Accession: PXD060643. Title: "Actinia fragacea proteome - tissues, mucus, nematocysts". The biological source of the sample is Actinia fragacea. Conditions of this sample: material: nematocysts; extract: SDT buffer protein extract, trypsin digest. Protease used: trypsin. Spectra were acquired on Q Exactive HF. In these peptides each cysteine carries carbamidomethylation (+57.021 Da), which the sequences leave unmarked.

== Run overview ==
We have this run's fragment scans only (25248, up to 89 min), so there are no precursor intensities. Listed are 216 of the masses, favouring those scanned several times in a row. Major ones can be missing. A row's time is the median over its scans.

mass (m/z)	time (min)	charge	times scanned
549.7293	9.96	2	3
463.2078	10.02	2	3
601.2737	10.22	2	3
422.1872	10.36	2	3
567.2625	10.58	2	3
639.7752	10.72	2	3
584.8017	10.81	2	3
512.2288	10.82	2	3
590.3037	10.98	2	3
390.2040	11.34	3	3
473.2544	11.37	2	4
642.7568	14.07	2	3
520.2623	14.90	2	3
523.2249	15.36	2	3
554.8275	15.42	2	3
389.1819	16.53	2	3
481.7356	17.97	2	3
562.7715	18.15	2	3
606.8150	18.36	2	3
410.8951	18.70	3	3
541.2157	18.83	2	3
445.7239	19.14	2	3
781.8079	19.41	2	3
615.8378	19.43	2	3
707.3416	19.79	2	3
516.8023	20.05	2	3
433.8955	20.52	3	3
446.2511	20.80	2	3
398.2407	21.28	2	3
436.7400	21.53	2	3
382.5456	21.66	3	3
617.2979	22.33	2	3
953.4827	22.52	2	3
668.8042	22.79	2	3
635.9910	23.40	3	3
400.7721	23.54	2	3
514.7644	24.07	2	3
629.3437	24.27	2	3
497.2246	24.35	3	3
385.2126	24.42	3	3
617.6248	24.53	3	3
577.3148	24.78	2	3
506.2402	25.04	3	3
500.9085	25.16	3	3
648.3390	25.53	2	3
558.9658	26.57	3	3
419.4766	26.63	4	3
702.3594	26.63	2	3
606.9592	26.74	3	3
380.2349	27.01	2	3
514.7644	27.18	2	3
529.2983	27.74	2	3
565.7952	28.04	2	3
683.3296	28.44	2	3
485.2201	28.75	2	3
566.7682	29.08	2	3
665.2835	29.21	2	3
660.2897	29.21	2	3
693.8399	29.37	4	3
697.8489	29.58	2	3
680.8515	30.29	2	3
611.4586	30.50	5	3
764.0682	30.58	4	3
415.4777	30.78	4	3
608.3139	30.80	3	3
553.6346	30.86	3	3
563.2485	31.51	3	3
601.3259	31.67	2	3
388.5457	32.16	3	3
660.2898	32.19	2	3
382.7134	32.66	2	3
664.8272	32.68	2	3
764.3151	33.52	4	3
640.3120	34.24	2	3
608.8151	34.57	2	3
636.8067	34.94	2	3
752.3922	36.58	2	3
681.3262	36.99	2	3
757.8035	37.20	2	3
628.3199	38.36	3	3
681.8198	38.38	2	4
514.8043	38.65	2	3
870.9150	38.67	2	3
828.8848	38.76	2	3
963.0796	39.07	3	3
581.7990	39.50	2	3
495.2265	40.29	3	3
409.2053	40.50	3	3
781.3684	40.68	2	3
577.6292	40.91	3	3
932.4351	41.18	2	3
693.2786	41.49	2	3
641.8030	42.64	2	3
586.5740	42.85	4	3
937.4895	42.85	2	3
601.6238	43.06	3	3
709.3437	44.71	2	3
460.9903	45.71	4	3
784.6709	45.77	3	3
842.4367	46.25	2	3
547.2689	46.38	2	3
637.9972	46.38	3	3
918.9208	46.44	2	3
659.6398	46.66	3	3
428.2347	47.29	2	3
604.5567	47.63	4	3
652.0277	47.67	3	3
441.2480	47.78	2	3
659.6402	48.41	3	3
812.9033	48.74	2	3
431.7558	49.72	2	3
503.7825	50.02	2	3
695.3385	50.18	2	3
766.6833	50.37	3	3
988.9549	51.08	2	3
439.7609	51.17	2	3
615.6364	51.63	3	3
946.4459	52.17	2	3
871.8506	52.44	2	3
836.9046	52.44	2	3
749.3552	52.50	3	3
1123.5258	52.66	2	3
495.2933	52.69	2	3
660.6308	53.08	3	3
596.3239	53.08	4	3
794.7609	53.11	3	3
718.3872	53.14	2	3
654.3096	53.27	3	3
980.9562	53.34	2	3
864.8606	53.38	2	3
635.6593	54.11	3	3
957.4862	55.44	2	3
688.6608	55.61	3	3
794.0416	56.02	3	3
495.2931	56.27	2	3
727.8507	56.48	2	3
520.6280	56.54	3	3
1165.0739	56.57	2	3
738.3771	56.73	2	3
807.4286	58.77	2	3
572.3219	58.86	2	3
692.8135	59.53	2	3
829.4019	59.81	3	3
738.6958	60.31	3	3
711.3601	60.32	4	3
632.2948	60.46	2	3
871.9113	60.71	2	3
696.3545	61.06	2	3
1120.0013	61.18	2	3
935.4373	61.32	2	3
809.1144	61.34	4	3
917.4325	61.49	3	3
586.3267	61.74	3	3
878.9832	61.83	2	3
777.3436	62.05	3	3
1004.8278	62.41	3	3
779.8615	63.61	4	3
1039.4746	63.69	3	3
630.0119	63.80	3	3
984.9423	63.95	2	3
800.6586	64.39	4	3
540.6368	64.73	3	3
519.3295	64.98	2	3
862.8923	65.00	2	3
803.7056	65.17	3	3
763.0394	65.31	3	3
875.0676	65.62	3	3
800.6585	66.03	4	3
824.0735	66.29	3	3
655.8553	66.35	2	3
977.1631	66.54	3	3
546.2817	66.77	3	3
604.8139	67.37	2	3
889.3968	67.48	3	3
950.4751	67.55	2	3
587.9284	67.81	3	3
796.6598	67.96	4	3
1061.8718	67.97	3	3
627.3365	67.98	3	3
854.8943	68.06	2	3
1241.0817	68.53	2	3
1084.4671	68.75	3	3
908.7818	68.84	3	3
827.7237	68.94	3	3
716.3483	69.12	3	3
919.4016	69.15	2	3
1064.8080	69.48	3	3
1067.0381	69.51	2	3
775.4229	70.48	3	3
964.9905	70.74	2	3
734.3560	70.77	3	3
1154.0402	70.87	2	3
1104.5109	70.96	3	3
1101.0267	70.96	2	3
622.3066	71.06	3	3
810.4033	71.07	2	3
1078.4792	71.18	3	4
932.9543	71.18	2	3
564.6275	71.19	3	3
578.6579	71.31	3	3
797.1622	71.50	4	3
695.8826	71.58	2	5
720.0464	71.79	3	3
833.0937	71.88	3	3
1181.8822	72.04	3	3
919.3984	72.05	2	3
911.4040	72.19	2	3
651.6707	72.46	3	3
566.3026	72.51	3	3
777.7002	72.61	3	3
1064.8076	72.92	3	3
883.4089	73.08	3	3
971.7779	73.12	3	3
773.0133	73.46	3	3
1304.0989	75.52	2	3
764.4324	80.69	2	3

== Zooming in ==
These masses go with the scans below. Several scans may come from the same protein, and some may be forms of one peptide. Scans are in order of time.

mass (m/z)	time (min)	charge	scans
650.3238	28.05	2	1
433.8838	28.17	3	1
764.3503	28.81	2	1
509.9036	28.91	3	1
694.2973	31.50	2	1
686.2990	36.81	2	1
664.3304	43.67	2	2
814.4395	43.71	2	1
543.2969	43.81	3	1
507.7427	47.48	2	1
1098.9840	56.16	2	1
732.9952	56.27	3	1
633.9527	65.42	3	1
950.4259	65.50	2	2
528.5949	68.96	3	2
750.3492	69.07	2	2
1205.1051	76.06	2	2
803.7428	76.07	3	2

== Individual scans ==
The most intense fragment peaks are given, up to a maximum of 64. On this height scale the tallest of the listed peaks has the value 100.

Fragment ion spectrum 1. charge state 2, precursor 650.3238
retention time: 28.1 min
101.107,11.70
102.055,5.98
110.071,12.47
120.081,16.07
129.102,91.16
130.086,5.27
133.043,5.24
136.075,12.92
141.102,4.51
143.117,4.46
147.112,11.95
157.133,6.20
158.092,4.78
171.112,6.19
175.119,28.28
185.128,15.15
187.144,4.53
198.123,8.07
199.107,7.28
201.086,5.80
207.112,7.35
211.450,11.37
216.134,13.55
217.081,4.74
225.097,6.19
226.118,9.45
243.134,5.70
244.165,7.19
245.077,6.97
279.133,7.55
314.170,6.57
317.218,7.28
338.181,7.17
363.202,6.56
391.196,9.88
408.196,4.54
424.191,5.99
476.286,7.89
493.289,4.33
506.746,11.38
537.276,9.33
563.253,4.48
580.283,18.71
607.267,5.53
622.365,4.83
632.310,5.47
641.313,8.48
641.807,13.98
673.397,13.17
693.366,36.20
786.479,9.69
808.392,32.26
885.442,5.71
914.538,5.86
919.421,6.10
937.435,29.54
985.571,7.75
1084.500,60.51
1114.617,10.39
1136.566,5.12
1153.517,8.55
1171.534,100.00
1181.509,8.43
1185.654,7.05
Interpretation: KSFEDINQYR (prob. 0.90)
From: small monomeric GTPase (LOC116286412, A0A6P8GX05, Actinia tenebrosa)
Assignments:
* 175.119 = y1+
* 338.181 = y2+
* 580.283 = y4+
* 693.366 = y5+
* 808.392 = y6+
* 937.435 = y7+
* 1084.500 = y8+
* 1171.534 = y9+
* 216.134 = b2+
* 363.202 = b3+
* 607.267 = b5+
* 158.092 = y1-NH3+
* 563.253 = y4-NH3+
* 919.421 = y7-H2O+
* 1153.517 = y9-H2O+
* 198.123 = b2-H2O+
* 199.107 = b2-NH3+
* 101.107 = a1+
* 641.313 = parent-H2O++
* 641.807 = parent-NH3++
* 217.081 = internal ED-CO
* 245.077 = internal ED
* 102.055 = imm E
* 120.081 = imm F
* 136.075 = imm Y

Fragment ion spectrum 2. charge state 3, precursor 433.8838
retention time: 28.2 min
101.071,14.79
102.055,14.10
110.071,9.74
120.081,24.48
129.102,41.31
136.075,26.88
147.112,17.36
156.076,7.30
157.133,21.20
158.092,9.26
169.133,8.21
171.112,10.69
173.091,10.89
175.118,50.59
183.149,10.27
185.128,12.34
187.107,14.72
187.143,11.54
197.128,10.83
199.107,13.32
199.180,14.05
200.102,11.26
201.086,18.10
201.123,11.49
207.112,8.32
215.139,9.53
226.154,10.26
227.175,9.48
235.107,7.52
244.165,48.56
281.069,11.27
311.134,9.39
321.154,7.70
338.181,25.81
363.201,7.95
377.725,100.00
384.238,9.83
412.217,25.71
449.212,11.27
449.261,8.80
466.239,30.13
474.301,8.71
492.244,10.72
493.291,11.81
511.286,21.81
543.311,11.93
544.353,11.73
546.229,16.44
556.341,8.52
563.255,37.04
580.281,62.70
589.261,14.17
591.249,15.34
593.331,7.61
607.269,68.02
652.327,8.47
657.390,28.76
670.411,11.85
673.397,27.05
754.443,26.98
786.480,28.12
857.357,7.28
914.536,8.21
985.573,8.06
Same neutral mass as scan 1, in a different charge state and at about the same time. Shared peaks include scan 1's b3+, b5+, y1+, y2+ and y4+.
Interpretation: KSFEDINQYR (prob. 0.99)
From: small monomeric GTPase (LOC116286412, A0A6P8GX05, Actinia tenebrosa)
Assignments:
* 175.118 = y1+
* 338.181 = y2+
* 466.239 = y3+
* 580.281 = y4+
* 363.201 = b3+
* 492.244 = b4+
* 607.269 = b5+
* 158.092 = y1-NH3+
* 321.154 = y2-NH3+
* 449.212 = y3-NH3+
* 199.107 = b2-NH3+
* 589.261 = b5-H2O+
* 101.071 = imm Q
* 102.055 = imm E
* 120.081 = imm F
* 136.075 = imm Y

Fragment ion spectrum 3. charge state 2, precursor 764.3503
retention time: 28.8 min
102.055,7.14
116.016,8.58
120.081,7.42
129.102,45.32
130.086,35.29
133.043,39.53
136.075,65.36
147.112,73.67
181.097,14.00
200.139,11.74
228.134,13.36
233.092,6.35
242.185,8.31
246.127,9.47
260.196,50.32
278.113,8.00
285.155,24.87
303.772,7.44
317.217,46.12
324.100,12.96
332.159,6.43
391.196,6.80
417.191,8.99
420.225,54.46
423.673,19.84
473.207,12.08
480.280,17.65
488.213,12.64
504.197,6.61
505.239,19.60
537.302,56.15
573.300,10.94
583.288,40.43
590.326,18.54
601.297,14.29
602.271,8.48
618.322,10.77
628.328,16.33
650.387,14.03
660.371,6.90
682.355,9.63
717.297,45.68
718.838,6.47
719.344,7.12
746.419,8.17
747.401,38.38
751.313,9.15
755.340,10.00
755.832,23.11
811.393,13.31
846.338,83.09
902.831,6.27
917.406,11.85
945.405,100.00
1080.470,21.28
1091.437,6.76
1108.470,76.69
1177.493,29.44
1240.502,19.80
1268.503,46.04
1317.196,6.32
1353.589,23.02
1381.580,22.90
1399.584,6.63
Interpretation: RMEANDEVYCLK (prob. 0.99)
From: Uncharacterized protein LOC116303434 isoform X1 (LOC116303434, A0A6P8IP60, Actinia tenebrosa)
Assignments:
* 147.112 = y1+
* 260.196 = y2+
* 420.225 = y3+
* 583.288 = y4+
* 682.355 = y5+
* 811.393 = y6+
* 417.191 = b3+
* 602.271 = b5+
* 717.297 = b6+
* 846.338 = b7+
* 423.673 = b7++
* 945.405 = b8+
* 473.207 = b8++
* 1108.470 = b9+
* 1268.503 = b10+
* 1381.580 = b11+
* 129.102 = y1-H2O+
* 130.086 = y1-NH3+
* 242.185 = y2-H2O+
* 1353.589 = y11-H2O+
* 1091.437 = b9-NH3+
* 917.406 = a8+
* 1080.470 = a9+
* 1240.502 = a10+
* 755.340 = parent-H2O++
* 755.832 = parent-NH3++
* 324.100 = internal YC
* 102.055 = imm E
* 133.043 = imm C(cam)
* 136.075 = imm Y

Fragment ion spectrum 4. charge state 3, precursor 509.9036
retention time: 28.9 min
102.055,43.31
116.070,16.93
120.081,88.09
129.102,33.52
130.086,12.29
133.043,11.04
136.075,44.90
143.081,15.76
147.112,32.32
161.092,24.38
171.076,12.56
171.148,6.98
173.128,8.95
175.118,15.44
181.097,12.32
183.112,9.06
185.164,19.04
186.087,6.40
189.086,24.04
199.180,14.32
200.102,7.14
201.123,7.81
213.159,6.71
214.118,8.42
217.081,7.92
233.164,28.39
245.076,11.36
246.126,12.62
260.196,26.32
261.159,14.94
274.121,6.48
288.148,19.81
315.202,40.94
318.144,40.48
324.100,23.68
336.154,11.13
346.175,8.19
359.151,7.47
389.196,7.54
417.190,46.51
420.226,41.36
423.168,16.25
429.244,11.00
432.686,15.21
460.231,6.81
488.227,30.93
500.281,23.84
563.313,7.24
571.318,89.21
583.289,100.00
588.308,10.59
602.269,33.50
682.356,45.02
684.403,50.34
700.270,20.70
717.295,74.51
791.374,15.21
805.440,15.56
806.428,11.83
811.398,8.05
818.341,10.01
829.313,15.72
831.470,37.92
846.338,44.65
Same neutral mass as scan 3, at another charge and at about the same time. The peaks in common include scan 3's b6+, b7+, y1+, y2+, y3+, y4+, y5+ and y6+.
Interpretation: RMEANDEVYCLK (prob. 0.99)
From: Uncharacterized protein LOC116303434 isoform X1 (LOC116303434, A0A6P8IP60, Actinia tenebrosa)
Assignments:
* 147.112 = y1+
* 260.196 = y2+
* 420.226 = y3+
* 583.289 = y4+
* 682.356 = y5+
* 811.398 = y6+
* 288.148 = b2+
* 417.190 = b3+
* 488.227 = b4+
* 602.269 = b5+
* 717.295 = b6+
* 359.151 = b6++
* 846.338 = b7+
* 129.102 = y1-H2O+
* 130.086 = y1-NH3+
* 700.270 = b6-NH3+
* 829.313 = b7-NH3+
* 389.196 = a3+
* 460.231 = a4+
* 818.341 = a7+
* 423.168 = internal VYC
* 102.055 = imm E
* 133.043 = imm C(cam)
* 136.075 = imm Y

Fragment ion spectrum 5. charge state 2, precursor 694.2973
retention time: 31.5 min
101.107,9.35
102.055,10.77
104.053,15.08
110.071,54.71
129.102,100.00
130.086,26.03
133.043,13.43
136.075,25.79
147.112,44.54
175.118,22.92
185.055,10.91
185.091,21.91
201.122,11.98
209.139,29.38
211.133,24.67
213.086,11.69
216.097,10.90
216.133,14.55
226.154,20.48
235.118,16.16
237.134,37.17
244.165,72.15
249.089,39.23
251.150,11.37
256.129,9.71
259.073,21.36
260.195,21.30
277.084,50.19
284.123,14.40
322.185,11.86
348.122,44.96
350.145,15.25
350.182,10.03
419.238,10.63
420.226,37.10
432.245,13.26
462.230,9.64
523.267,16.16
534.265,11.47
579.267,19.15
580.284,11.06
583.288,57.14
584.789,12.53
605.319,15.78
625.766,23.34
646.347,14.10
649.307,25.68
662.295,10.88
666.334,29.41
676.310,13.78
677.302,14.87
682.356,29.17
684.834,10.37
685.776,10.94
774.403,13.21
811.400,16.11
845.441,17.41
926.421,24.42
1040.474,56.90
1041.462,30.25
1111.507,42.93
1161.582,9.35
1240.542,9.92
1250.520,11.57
Compared with scan 3, the neutral mass is about 140.11 Da lighter. Shared peaks include that scan's y1+, y2+, y3+, y4+, y5+ and y6+. Moved by the same mass: scan 3's b3+ to 277.084 (b2+ here).
Interpretation: M(+15.99)EANDEVYCLK (prob. 0.99)
From: Uncharacterized protein LOC116303434 isoform X1 (LOC116303434, A0A6P8IP60, Actinia tenebrosa)
Assignments:
* 147.112 = y1+
* 260.195 = y2+
* 420.226 = y3+
* 583.288 = y4+
* 682.356 = y5+
* 811.400 = y6+
* 926.421 = y7+
* 1040.474 = y8+
* 1111.507 = y9+
* 1240.542 = y10+
* 277.084 = b2+
* 348.122 = b3+
* 129.102 = y1-H2O+
* 130.086 = y1-NH3+
* 213.086 = b2-CH4SO+
* 259.073 = b2-H2O+
* 284.123 = b3-CH4SO+
* 249.089 = a2+
* 662.295 = parent-CH4SO++
* 685.776 = parent-NH3++
* 101.107 = imm K
* 102.055 = imm E
* 104.053 = imm M
* 133.043 = imm C(cam)
* 136.075 = imm Y

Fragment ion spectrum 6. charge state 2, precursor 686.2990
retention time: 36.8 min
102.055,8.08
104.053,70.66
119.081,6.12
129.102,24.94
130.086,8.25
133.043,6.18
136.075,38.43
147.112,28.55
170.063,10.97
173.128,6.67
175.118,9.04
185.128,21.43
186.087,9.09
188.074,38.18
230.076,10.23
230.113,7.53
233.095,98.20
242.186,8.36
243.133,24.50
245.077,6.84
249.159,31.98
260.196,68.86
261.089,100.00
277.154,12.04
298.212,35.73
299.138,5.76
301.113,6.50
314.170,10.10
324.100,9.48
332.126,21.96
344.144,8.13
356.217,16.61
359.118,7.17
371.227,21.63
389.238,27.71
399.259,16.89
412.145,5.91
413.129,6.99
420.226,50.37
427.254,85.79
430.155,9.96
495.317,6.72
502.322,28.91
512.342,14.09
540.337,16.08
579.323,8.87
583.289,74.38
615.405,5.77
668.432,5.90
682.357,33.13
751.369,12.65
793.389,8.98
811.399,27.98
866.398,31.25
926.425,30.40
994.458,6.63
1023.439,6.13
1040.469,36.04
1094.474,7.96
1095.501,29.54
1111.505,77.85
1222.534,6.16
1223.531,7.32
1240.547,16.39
Compared with scan 5, the neutral mass is about 16.00 Da lighter. Recurring here: scan 5's y3+, y4+, y5+, y6+, y7+, y8+, y9+ and y10+. Shifted by that mass: scan 5's b2+ to 261.089, b3+ to 332.126.
Interpretation: MEANDEVYCLK (prob. 0.99)
From: Uncharacterized protein LOC116303434 isoform X1 (LOC116303434, A0A6P8IP60, Actinia tenebrosa)
Assignments:
* 147.112 = y1+
* 260.196 = y2+
* 420.226 = y3+
* 583.289 = y4+
* 682.357 = y5+
* 811.399 = y6+
* 926.425 = y7+
* 1040.469 = y8+
* 1111.505 = y9+
* 1240.547 = y10+
* 261.089 = b2+
* 332.126 = b3+
* 129.102 = y1-H2O+
* 130.086 = y1-NH3+
* 242.186 = y2-H2O+
* 793.389 = y6-H2O+
* 1023.439 = y8-NH3+
* 1094.474 = y9-NH3+
* 1222.534 = y10-H2O+
* 1223.531 = y10-NH3+
* 233.095 = a2+
* 186.087 = internal AN
* 230.076 = internal ND
* 245.077 = internal DE
* 301.113 = internal AND
* 324.100 = internal YC
* 344.144 = internal DEV
* 359.118 = internal NDE
* 430.155 = internal EAND
* 102.055 = imm E
* 104.053 = imm M
* 133.043 = imm C(cam)
* 136.075 = imm Y

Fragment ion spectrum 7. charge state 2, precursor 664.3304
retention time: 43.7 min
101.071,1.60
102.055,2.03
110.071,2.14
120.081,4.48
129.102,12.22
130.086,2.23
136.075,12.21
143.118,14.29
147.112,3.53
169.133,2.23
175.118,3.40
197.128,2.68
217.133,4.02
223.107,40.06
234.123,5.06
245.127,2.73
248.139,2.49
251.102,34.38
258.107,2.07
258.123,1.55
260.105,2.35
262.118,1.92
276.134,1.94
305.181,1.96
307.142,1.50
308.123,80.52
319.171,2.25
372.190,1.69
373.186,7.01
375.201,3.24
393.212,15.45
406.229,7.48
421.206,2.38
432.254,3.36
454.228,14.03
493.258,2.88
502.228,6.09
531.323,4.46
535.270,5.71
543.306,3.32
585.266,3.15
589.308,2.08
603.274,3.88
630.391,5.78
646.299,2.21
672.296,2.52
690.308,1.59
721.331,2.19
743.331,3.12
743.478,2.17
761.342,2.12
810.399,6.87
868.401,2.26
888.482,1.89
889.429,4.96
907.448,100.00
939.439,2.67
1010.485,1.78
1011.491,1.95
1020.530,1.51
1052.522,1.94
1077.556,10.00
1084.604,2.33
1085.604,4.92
Interpretation: SYGIPFQETSAK (prob. 0.99)
From: small monomeric GTPase (LOC116286412, A0A6P8GX05, Actinia tenebrosa)
Assignments:
* 147.112 = y1+
* 305.181 = y3+
* 406.229 = y4+
* 535.270 = y5+
* 810.399 = y7+
* 907.448 = y8+
* 454.228 = y8++
* 1020.530 = y9+
* 1077.556 = y10+
* 251.102 = b2+
* 308.123 = b3+
* 421.206 = b4+
* 129.102 = y1-H2O+
* 130.086 = y1-NH3+
* 646.299 = y6-NH3+
* 223.107 = a2+
* 393.212 = a4+
* 217.133 = internal PF-CO
* 245.127 = internal PF
* 248.139 = internal FQ-CO
* 258.107 = internal QE
* 276.134 = internal FQ
* 373.186 = internal PFQ
* 502.228 = internal PFQE
* 603.274 = internal PFQET
* 690.308 = internal PFQETS
* 101.071 = imm Q
* 102.055 = imm E
* 120.081 = imm F
* 136.075 = imm Y

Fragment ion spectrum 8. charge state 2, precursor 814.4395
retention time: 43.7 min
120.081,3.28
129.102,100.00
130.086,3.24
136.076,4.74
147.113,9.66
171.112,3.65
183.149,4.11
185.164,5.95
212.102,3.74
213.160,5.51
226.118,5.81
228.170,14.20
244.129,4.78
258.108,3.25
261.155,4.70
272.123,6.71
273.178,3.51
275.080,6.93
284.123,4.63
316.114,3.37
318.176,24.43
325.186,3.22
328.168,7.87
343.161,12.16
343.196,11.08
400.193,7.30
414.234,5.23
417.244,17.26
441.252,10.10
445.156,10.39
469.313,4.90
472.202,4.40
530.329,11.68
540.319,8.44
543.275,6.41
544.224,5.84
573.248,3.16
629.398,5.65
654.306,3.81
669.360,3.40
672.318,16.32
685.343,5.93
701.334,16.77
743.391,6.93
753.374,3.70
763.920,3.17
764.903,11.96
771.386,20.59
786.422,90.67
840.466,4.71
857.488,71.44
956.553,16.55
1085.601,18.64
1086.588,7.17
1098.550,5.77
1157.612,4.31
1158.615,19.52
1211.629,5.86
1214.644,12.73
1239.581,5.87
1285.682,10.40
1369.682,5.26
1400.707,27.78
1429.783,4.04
Interpretation: VKDAEEVPMVLVGNK (prob. 0.99)
From: small monomeric GTPase (LOC116286412, A0A6P8GX05, Actinia tenebrosa)
Assignments:
* 147.113 = y1+
* 261.155 = y2+
* 318.176 = y3+
* 417.244 = y4+
* 530.329 = y5+
* 629.398 = y6+
* 857.488 = y8+
* 956.553 = y9+
* 1085.601 = y10+
* 1214.644 = y11+
* 1285.682 = y12+
* 1400.707 = y13+
* 764.903 = y14++
* 228.170 = b2+
* 343.196 = b3+
* 414.234 = b4+
* 543.275 = b5+
* 672.318 = b6+
* 771.386 = b7+
* 1098.550 = b10+
* 1211.629 = b11+
* 129.102 = y1-H2O+
* 130.086 = y1-NH3+
* 244.129 = y2-NH3+
* 840.466 = y8-NH3+
* 325.186 = b3-H2O+
* 654.306 = b6-H2O+
* 753.374 = b7-H2O+
* 743.391 = a7+
* 185.164 = internal VL-CO
* 213.160 = internal VL
* 316.114 = internal DAE
* 328.168 = internal VPM
* 441.252 = internal PMVL
* 445.156 = internal DAEE
* 540.319 = internal PMVLV

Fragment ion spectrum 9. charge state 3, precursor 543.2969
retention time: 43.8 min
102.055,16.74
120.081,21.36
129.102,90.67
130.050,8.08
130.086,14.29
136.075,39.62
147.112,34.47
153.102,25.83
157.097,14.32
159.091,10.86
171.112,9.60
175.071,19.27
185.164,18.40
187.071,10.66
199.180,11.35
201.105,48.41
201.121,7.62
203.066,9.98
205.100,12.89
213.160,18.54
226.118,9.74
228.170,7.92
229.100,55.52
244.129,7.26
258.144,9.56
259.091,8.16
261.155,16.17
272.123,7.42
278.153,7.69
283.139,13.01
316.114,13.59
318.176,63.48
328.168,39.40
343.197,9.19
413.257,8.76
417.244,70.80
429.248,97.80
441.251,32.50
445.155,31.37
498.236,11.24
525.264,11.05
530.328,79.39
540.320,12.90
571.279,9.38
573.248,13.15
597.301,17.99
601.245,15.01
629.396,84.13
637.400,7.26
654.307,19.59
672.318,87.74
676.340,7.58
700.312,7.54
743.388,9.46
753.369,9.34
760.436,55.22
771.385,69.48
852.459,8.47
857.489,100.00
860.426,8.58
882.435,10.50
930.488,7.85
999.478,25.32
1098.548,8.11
Same neutral mass as scan 8, in a different charge state and at about the same time. Recurring here: that scan's b10+, y1+, y2+, y3+, y4+, y5+, y6+ and y8+.
Interpretation: VKDAEEVPMVLVGNK (prob. 0.99)
From: small monomeric GTPase (LOC116286412, A0A6P8GX05, Actinia tenebrosa)
Assignments:
* 147.112 = y1+
* 261.155 = y2+
* 318.176 = y3+
* 417.244 = y4+
* 530.328 = y5+
* 629.396 = y6+
* 760.436 = y7+
* 857.489 = y8+
* 429.248 = y8++
* 228.170 = b2+
* 343.197 = b3+
* 672.318 = b6+
* 771.385 = b7+
* 999.478 = b9+
* 1098.548 = b10+
* 129.102 = y1-H2O+
* 130.086 = y1-NH3+
* 244.129 = y2-NH3+
* 525.264 = b5-H2O+
* 654.307 = b6-H2O+
* 753.369 = b7-H2O+
* 743.388 = a7+
* 157.097 = internal VG
* 185.164 = internal VL-CO
* 187.071 = internal DA
* 201.105 = internal PM-CO
* 213.160 = internal VL
* 229.100 = internal PM
* 259.091 = internal EE
* 316.114 = internal DAE
* 328.168 = internal VPM
* 441.251 = internal PMVL
* 445.155 = internal DAEE
* 540.320 = internal PMVLV
* 102.055 = imm E

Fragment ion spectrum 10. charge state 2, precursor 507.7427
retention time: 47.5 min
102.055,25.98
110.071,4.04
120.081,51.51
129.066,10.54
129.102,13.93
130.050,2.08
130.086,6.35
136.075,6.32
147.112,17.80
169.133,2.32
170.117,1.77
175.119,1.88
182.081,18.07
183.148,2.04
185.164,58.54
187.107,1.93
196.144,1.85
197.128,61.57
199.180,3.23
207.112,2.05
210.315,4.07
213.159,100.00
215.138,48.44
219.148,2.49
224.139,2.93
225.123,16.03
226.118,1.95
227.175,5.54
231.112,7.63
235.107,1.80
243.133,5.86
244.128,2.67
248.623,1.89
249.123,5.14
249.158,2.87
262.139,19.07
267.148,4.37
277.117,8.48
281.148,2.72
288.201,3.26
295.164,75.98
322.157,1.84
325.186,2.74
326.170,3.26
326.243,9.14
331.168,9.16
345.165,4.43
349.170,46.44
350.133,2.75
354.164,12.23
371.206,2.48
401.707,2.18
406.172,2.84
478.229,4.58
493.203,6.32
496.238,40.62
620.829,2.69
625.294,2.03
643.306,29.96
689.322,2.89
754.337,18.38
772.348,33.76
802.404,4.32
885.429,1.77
Interpretation: EIEFFSDK (prob. 0.99)
From: Uncharacterized protein LOC116303434 isoform X1 (LOC116303434, A0A6P8IP60, Actinia tenebrosa)
Assignments:
* 147.112 = y1+
* 262.139 = y2+
* 349.170 = y3+
* 496.238 = y4+
* 248.623 = y4++
* 643.306 = y5+
* 322.157 = y5++
* 772.348 = y6+
* 885.429 = y7+
* 243.133 = b2+
* 129.102 = y1-H2O+
* 130.086 = y1-NH3+
* 244.128 = y2-H2O+
* 478.229 = y4-H2O+
* 625.294 = y5-H2O+
* 754.337 = y6-H2O+
* 225.123 = b2-H2O+
* 354.164 = b3-H2O+
* 102.055 = a1+
* 215.138 = a2+
* 207.112 = internal FS-CO
* 235.107 = internal FS
* 249.123 = internal EF-CO
* 277.117 = internal EF
* 350.133 = internal FSD
* 120.081 = imm F

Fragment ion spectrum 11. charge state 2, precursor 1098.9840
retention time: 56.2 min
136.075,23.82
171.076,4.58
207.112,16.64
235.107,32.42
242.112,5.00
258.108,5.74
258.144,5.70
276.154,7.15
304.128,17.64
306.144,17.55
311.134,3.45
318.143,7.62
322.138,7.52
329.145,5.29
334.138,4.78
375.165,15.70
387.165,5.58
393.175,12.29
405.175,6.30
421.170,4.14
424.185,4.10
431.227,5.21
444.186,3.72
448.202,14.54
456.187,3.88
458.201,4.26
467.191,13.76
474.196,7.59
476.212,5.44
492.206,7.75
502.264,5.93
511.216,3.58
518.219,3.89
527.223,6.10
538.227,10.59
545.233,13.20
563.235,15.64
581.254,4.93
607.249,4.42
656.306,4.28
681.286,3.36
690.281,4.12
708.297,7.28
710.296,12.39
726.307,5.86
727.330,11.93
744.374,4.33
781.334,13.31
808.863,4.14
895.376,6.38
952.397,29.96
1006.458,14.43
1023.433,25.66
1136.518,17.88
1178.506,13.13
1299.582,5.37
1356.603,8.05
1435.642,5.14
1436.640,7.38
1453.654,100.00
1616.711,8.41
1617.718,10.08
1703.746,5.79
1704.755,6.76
Interpretation: AYASTSYPGYLAGNAFDGDEK (prob. 0.90)
From: Uncharacterized protein LOC116303434 isoform X1 (LOC116303434, A0A6P8IP60, Actinia tenebrosa)
Assignments:
* 276.154 = y2+
* 448.202 = y4+
* 710.296 = y6+
* 781.334 = y7+
* 895.376 = y8+
* 952.397 = y9+
* 1023.433 = y10+
* 1136.518 = y11+
* 1299.582 = y12+
* 1356.603 = y13+
* 1453.654 = y14+
* 727.330 = y14++
* 1616.711 = y15+
* 808.863 = y15++
* 1703.746 = y16+
* 235.107 = b2+
* 306.144 = b3+
* 393.175 = b4+
* 581.254 = b6+
* 258.144 = y2-H2O+
* 1435.642 = y14-H2O+
* 375.165 = b4-H2O+
* 476.212 = b5-H2O+
* 726.307 = b7-H2O+
* 1617.718 = b16-NH3+
* 207.112 = a2+
* 304.128 = internal YAS-H2O
* 318.143 = internal YPG
* 322.138 = internal YAS
* 334.138 = internal AFD
* 405.175 = internal SYPG
* 431.227 = internal PGYL
* 502.264 = internal PGYLA
* 136.075 = imm Y
* 1436.640 = y14-H2O+ 13C
* 1704.755 = y16+ 13C

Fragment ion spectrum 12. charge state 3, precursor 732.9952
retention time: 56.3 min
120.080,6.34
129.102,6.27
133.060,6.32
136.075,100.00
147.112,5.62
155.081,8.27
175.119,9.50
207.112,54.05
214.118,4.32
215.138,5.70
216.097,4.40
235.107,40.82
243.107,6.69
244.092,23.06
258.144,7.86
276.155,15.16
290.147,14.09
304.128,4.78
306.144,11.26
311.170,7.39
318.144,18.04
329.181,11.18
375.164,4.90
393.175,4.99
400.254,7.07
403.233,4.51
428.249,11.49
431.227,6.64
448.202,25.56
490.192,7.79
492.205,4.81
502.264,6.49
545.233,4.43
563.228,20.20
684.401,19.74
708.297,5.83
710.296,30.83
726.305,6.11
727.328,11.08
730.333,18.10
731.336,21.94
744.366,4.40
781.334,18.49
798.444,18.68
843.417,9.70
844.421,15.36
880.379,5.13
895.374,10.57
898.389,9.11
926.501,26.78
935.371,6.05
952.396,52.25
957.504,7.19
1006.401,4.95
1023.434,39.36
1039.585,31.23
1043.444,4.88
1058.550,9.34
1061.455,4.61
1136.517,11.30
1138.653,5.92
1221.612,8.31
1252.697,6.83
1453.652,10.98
The same neutral mass as scan 11, in a different charge state and at about the same time. Recurring here: that scan's y6+, y7+, y8+, y9+, y10+, y11+, y14+ and y14++.
Interpretation: AYASTSYPGYLAGNAFDGDEK (prob. 0.99)
From: Uncharacterized protein LOC116303434 isoform X1 (LOC116303434, A0A6P8IP60, Actinia tenebrosa)
Assignments:
* 147.112 = y1+
* 276.155 = y2+
* 448.202 = y4+
* 563.228 = y5+
* 710.296 = y6+
* 781.334 = y7+
* 895.374 = y8+
* 952.396 = y9+
* 1023.434 = y10+
* 1136.517 = y11+
* 1453.652 = y14+
* 727.328 = y14++
* 235.107 = b2+
* 306.144 = b3+
* 393.175 = b4+
* 898.389 = b9+
* 1061.455 = b10+
* 129.102 = y1-H2O+
* 258.144 = y2-H2O+
* 935.371 = y9-NH3+
* 1006.401 = y10-NH3+
* 375.164 = b4-H2O+
* 726.305 = b7-H2O+
* 880.379 = b9-H2O+
* 1043.444 = b10-H2O+
* 207.112 = a2+
* 155.081 = internal PG
* 243.107 = internal AGN
* 318.144 = internal YPG
* 431.227 = internal PGYL
* 502.264 = internal PGYLA
* 120.080 = imm F
* 136.075 = imm Y

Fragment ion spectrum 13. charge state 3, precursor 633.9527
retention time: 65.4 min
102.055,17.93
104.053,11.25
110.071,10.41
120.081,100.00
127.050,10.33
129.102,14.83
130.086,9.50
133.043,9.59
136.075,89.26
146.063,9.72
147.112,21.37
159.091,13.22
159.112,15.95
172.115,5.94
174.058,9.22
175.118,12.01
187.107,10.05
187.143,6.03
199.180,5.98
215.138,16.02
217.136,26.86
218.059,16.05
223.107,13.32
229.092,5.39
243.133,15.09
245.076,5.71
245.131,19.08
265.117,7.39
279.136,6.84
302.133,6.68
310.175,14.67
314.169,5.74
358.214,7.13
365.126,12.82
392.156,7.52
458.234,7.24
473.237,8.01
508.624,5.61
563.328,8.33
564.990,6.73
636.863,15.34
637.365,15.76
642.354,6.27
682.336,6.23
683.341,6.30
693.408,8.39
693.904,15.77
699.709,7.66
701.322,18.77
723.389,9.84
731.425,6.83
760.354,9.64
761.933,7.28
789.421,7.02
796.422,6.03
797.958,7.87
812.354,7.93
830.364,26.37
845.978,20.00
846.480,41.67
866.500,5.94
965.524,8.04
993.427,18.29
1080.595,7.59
Interpretation: MLLEASDFYENNYYK (prob. 0.99)
From: Uncharacterized protein LOC116303434 isoform X1 (LOC116303434, A0A6P8IP60, Actinia tenebrosa)
Assignments:
* 147.112 = y1+
* 310.175 = y2+
* 473.237 = y3+
* 701.322 = y5+
* 830.364 = y6+
* 993.427 = y7+
* 245.131 = b2+
* 358.214 = b3+
* 760.354 = b7+
* 129.102 = y1-H2O+
* 130.086 = y1-NH3+
* 812.354 = y6-H2O+
* 217.136 = a2+
* 215.138 = internal LE-CO
* 229.092 = internal NN
* 243.133 = internal LE
* 314.169 = internal LEA
* 392.156 = internal NNY
* 102.055 = imm E
* 104.053 = imm M
* 120.081 = imm F
* 136.075 = imm Y

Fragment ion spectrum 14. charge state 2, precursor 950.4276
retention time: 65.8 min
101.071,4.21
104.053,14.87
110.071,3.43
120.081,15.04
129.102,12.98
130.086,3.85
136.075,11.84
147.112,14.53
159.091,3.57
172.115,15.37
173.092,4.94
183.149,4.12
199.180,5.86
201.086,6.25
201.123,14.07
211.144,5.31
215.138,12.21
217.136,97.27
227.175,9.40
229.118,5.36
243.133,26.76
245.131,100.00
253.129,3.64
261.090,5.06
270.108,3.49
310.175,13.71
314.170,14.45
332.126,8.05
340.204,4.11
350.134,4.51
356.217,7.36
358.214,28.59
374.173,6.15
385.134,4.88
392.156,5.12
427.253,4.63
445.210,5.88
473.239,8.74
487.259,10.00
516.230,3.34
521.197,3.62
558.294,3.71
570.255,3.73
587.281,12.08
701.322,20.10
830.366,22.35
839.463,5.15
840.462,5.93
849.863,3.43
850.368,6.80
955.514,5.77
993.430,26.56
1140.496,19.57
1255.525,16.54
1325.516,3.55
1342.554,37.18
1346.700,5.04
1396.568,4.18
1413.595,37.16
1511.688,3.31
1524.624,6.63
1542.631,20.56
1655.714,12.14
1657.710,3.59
The same neutral mass as scan 13, at another charge and at about the same time. Shared peaks include scan 13's b2+, b3+, y1+, y2+, y3+, y5+, y6+ and y7+.
Interpretation: MLLEASDFYENNYYK (prob. 0.99)
From: Uncharacterized protein LOC116303434 isoform X1 (LOC116303434, A0A6P8IP60, Actinia tenebrosa)
Assignments:
* 147.112 = y1+
* 310.175 = y2+
* 473.239 = y3+
* 587.281 = y4+
* 701.322 = y5+
* 830.366 = y6+
* 993.430 = y7+
* 1140.496 = y8+
* 1255.525 = y9+
* 1342.554 = y10+
* 1413.595 = y11+
* 1542.631 = y12+
* 1655.714 = y13+
* 245.131 = b2+
* 358.214 = b3+
* 487.259 = b4+
* 558.294 = b5+
* 129.102 = y1-H2O+
* 130.086 = y1-NH3+
* 570.255 = y4-NH3+
* 1396.568 = y11-NH3+
* 1524.624 = y12-H2O+
* 340.204 = b3-H2O+
* 217.136 = a2+
* 173.092 = internal EA-CO
* 199.180 = internal LL-CO
* 201.086 = internal EA
* 215.138 = internal LE-CO
* 227.175 = internal LL
* 243.133 = internal LE
* 314.170 = internal LEA
* 332.126 = internal SDF-H2O
* 350.134 = internal SDF
* 356.217 = internal LLE
* 392.156 = internal NNY
* 427.253 = internal LLEA
* 521.197 = internal YENN
* 104.053 = imm M
* 120.081 = imm F
* 136.075 = imm Y

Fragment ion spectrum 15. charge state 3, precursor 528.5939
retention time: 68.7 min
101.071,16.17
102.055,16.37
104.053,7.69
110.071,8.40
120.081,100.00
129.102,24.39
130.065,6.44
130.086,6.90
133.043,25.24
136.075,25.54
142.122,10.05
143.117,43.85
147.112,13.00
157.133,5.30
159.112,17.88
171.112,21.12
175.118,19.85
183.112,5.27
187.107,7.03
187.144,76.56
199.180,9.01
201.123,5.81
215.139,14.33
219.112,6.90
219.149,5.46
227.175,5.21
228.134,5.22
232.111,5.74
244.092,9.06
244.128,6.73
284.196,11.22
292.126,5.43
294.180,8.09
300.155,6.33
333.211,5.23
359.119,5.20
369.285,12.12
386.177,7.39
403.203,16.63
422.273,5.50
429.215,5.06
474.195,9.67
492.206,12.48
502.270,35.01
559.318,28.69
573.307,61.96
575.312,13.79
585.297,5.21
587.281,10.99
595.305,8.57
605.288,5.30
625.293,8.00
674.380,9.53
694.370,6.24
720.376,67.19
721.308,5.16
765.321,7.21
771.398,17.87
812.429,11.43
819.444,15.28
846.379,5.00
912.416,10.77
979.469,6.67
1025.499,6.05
Interpretation: TGEGFLCVFAVNNR (prob. 0.99)
From: small monomeric GTPase (LOC116286412, A0A6P8GX05, Actinia tenebrosa)
Assignments:
* 175.118 = y1+
* 403.203 = y3+
* 502.270 = y4+
* 573.307 = y5+
* 720.376 = y6+
* 819.444 = y7+
* 979.469 = y8+
* 492.206 = b5+
* 605.288 = b6+
* 765.321 = b7+
* 386.177 = y3-NH3+
* 474.195 = b5-H2O+
* 587.281 = b6-H2O+
* 846.379 = b8-H2O+
* 244.092 = internal GEG
* 102.055 = imm E
* 120.081 = imm F
* 133.043 = imm C(cam)

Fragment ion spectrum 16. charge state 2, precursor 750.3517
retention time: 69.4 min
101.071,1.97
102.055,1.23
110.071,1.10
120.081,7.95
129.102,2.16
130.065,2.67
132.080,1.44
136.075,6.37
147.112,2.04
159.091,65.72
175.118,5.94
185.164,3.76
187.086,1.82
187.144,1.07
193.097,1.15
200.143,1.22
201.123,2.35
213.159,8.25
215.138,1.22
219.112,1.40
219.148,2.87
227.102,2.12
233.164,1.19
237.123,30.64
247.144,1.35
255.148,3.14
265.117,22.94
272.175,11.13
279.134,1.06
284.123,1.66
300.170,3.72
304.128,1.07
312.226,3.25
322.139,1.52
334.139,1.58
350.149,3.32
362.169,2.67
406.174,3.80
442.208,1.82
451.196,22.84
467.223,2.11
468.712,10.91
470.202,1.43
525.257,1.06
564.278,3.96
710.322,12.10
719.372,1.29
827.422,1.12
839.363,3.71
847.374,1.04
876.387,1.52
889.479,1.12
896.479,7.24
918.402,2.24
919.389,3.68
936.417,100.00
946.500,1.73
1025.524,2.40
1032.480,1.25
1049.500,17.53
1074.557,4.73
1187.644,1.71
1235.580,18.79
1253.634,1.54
Interpretation: TYWLPEGWYER (prob. 0.99)
From: Uncharacterized protein LOC116303434 isoform X1 (LOC116303434, A0A6P8IP60, Actinia tenebrosa)
Assignments:
* 175.118 = y1+
* 467.223 = y3+
* 710.322 = y5+
* 839.363 = y6+
* 936.417 = y7+
* 468.712 = y7++
* 1049.500 = y8+
* 525.257 = y8++
* 1235.580 = y9+
* 265.117 = b2+
* 451.196 = b3+
* 564.278 = b4+
* 918.402 = y7-H2O+
* 919.389 = y7-NH3+
* 1032.480 = y8-NH3+
* 237.123 = a2+
* 227.102 = internal PE
* 272.175 = internal WL-CO
* 284.123 = internal PEG
* 300.170 = internal WL
* 350.149 = internal YW
* 470.202 = internal PEGW
* 102.055 = imm E
* 136.075 = imm Y
* 159.091 = imm W

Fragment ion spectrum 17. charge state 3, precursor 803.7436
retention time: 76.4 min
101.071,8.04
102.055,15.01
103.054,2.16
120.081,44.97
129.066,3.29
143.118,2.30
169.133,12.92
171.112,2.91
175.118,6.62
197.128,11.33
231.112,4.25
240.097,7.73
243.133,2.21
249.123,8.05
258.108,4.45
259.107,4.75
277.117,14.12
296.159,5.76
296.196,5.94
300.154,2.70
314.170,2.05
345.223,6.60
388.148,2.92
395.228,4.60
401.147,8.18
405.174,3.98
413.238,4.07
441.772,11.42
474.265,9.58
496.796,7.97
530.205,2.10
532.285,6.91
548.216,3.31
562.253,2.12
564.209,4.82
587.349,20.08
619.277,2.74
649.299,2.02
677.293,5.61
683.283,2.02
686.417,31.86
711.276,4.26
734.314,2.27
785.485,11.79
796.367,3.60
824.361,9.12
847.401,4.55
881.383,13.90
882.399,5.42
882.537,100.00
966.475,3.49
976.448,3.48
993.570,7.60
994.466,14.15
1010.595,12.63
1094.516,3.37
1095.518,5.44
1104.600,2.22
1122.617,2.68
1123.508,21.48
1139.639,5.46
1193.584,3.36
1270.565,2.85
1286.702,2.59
Interpretation: FPGMDYIGIEFEQPVVVE(+14.02)AVR (prob. 0.40)
From: Uncharacterized protein LOC116303434 isoform X1 (LOC116303434, A0A6P8IP60, Actinia tenebrosa), if the peptide is right
Assignments:
* 175.118 = y1+
* 345.223 = y3+
* 587.349 = y5+
* 686.417 = y6+
* 785.485 = y7+
* 882.537 = y8+
* 441.772 = y8++
* 1010.595 = y9+
* 1139.639 = y10+
* 1286.702 = y11+
* 548.216 = b5+
* 711.276 = b6+
* 824.361 = b7+
* 881.383 = b8+
* 994.466 = b9+
* 1123.508 = b10+
* 1270.565 = b11+
* 993.570 = y9-NH3+
* 496.796 = y9-H2O++
* 1122.617 = y10-NH3+
* 530.205 = b5-H2O+
* 976.448 = b9-H2O+
* 683.283 = a6+
* 796.367 = a7+
* 966.475 = a9+
* 1095.518 = a10+
* 143.118 = internal IG-CO
* 169.133 = internal PV-CO
* 171.112 = internal IG
* 197.128 = internal PV
* 240.097 = internal EQ-H2O
* 243.133 = internal IE
* 249.123 = internal EF-CO
* 258.108 = internal EQ
* 259.107 = internal EF-H2O
* 277.117 = internal EF
* 296.159 = internal VE(+14.02)A-H2O
* 296.196 = internal PVV
* 300.154 = internal GIE
* 314.170 = internal VE(+14.02)A
* 401.147 = internal PGMD
* 405.174 = internal FEQ
* 413.238 = internal IGIE
* 564.209 = internal PGMDY
* 677.293 = internal PGMDYI
* 101.071 = imm Q
* 102.055 = imm E
* 120.081 = imm F

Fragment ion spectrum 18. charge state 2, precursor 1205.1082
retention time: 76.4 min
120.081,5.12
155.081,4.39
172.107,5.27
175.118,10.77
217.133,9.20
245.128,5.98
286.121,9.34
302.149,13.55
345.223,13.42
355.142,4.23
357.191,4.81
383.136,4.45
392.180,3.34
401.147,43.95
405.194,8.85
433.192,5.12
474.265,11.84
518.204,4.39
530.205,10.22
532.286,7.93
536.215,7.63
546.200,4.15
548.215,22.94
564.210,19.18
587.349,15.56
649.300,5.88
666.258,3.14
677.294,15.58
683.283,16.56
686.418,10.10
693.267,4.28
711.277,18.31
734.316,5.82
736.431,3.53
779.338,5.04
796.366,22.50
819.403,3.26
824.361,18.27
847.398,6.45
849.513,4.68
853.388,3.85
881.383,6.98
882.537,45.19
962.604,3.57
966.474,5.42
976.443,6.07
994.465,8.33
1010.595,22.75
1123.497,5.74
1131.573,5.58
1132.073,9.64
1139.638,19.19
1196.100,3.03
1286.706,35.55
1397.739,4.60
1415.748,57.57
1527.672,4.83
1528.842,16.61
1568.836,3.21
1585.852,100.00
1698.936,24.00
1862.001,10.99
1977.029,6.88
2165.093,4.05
Interpretation: FPGMDYIGIEFEQPVVVE(+14.02)AVR (prob. 0.45)
From: Uncharacterized protein LOC116303434 isoform X1 (LOC116303434, A0A6P8IP60, Actinia tenebrosa), if the peptide is right
Assignments:
* 175.118 = y1+
* 345.223 = y3+
* 587.349 = y5+
* 686.418 = y6+
* 882.537 = y8+
* 1010.595 = y9+
* 1139.638 = y10+
* 1286.706 = y11+
* 1415.748 = y12+
* 1528.842 = y13+
* 1585.852 = y14+
* 1698.936 = y15+
* 1862.001 = y16+
* 1977.029 = y17+
* 2165.093 = y19+
* 1131.573 = y20++
* 245.128 = b2+
* 302.149 = b3+
* 433.192 = b4+
* 548.215 = b5+
* 711.277 = b6+
* 824.361 = b7+
* 881.383 = b8+
* 994.465 = b9+
* 1527.672 = b13+
* 1397.739 = y12-H2O+
* 1568.836 = y14-NH3+
* 530.205 = b5-H2O+
* 693.267 = b6-H2O+
* 217.133 = a2+
* 405.194 = a4+
* 683.283 = a6+
* 796.366 = a7+
* 853.388 = a8+
* 966.474 = a9+
* 1196.100 = parent-H2O++
* 155.081 = internal PG
* 286.121 = internal PGM
* 392.180 = internal DYI
* 401.147 = internal PGMD
* 564.210 = internal PGMDY
* 677.294 = internal PGMDYI
* 120.081 = imm F
* 1132.073 = y20++ 13C

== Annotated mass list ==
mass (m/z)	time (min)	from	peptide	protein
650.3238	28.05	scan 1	KSFEDINQYR	small monomeric GTPase (A0A6P8GX05)
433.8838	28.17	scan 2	KSFEDINQYR	small monomeric GTPase (A0A6P8GX05)
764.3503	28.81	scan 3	RMEANDEVYCLK	Uncharacterized protein LOC116303434 isoform X1 (A0A6P8IP60)
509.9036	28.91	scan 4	RMEANDEVYCLK	Uncharacterized protein LOC116303434 isoform X1 (A0A6P8IP60)
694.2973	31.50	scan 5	M(+15.99)EANDEVYCLK	Uncharacterized protein LOC116303434 isoform X1 (A0A6P8IP60)
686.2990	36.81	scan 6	MEANDEVYCLK	Uncharacterized protein LOC116303434 isoform X1 (A0A6P8IP60)
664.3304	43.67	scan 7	SYGIPFQETSAK	small monomeric GTPase (A0A6P8GX05)
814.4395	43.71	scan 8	VKDAEEVPMVLVGNK	small monomeric GTPase (A0A6P8GX05)
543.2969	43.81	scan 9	VKDAEEVPMVLVGNK	small monomeric GTPase (A0A6P8GX05)
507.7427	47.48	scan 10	EIEFFSDK	Uncharacterized protein LOC116303434 isoform X1 (A0A6P8IP60)
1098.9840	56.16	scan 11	AYASTSYPGYLAGNAFDGDEK	Uncharacterized protein LOC116303434 isoform X1 (A0A6P8IP60)
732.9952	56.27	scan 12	AYASTSYPGYLAGNAFDGDEK	Uncharacterized protein LOC116303434 isoform X1 (A0A6P8IP60)
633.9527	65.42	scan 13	MLLEASDFYENNYYK	Uncharacterized protein LOC116303434 isoform X1 (A0A6P8IP60)
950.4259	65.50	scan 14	MLLEASDFYENNYYK	Uncharacterized protein LOC116303434 isoform X1 (A0A6P8IP60)
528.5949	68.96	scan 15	TGEGFLCVFAVNNR	small monomeric GTPase (A0A6P8GX05)
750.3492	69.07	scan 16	TYWLPEGWYER	Uncharacterized protein LOC116303434 isoform X1 (A0A6P8IP60)
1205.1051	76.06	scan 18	FPGMDYIGIEFEQPVVVE(+14.02)AVR (only a guess)	Uncharacterized protein LOC116303434 isoform X1 (A0A6P8IP60), if the peptide is right
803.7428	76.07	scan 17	FPGMDYIGIEFEQPVVVE(+14.02)AVR (only a guess)	Uncharacterized protein LOC116303434 isoform X1 (A0A6P8IP60), if the peptide is right

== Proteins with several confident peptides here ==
- Scans 1, 2, 7, 8, 9 and 15: 4 peptides of small monomeric GTPase (LOC116286412, A0A6P8GX05, Actinia tenebrosa). These scans cover residues 74-97, 103-117 and 136-147 of its 185 residues.
- Scans 3, 4, 5, 6, 10, 11, 12, 13, 14 and 16: 6 peptides of Uncharacterized protein LOC116303434 isoform X1 (LOC116303434, A0A6P8IP60, Actinia tenebrosa). These scans cover residues 337-344, 357-388, 424-438 and 464-475 of its 720 residues. Scans 17 and 18 may belong here too.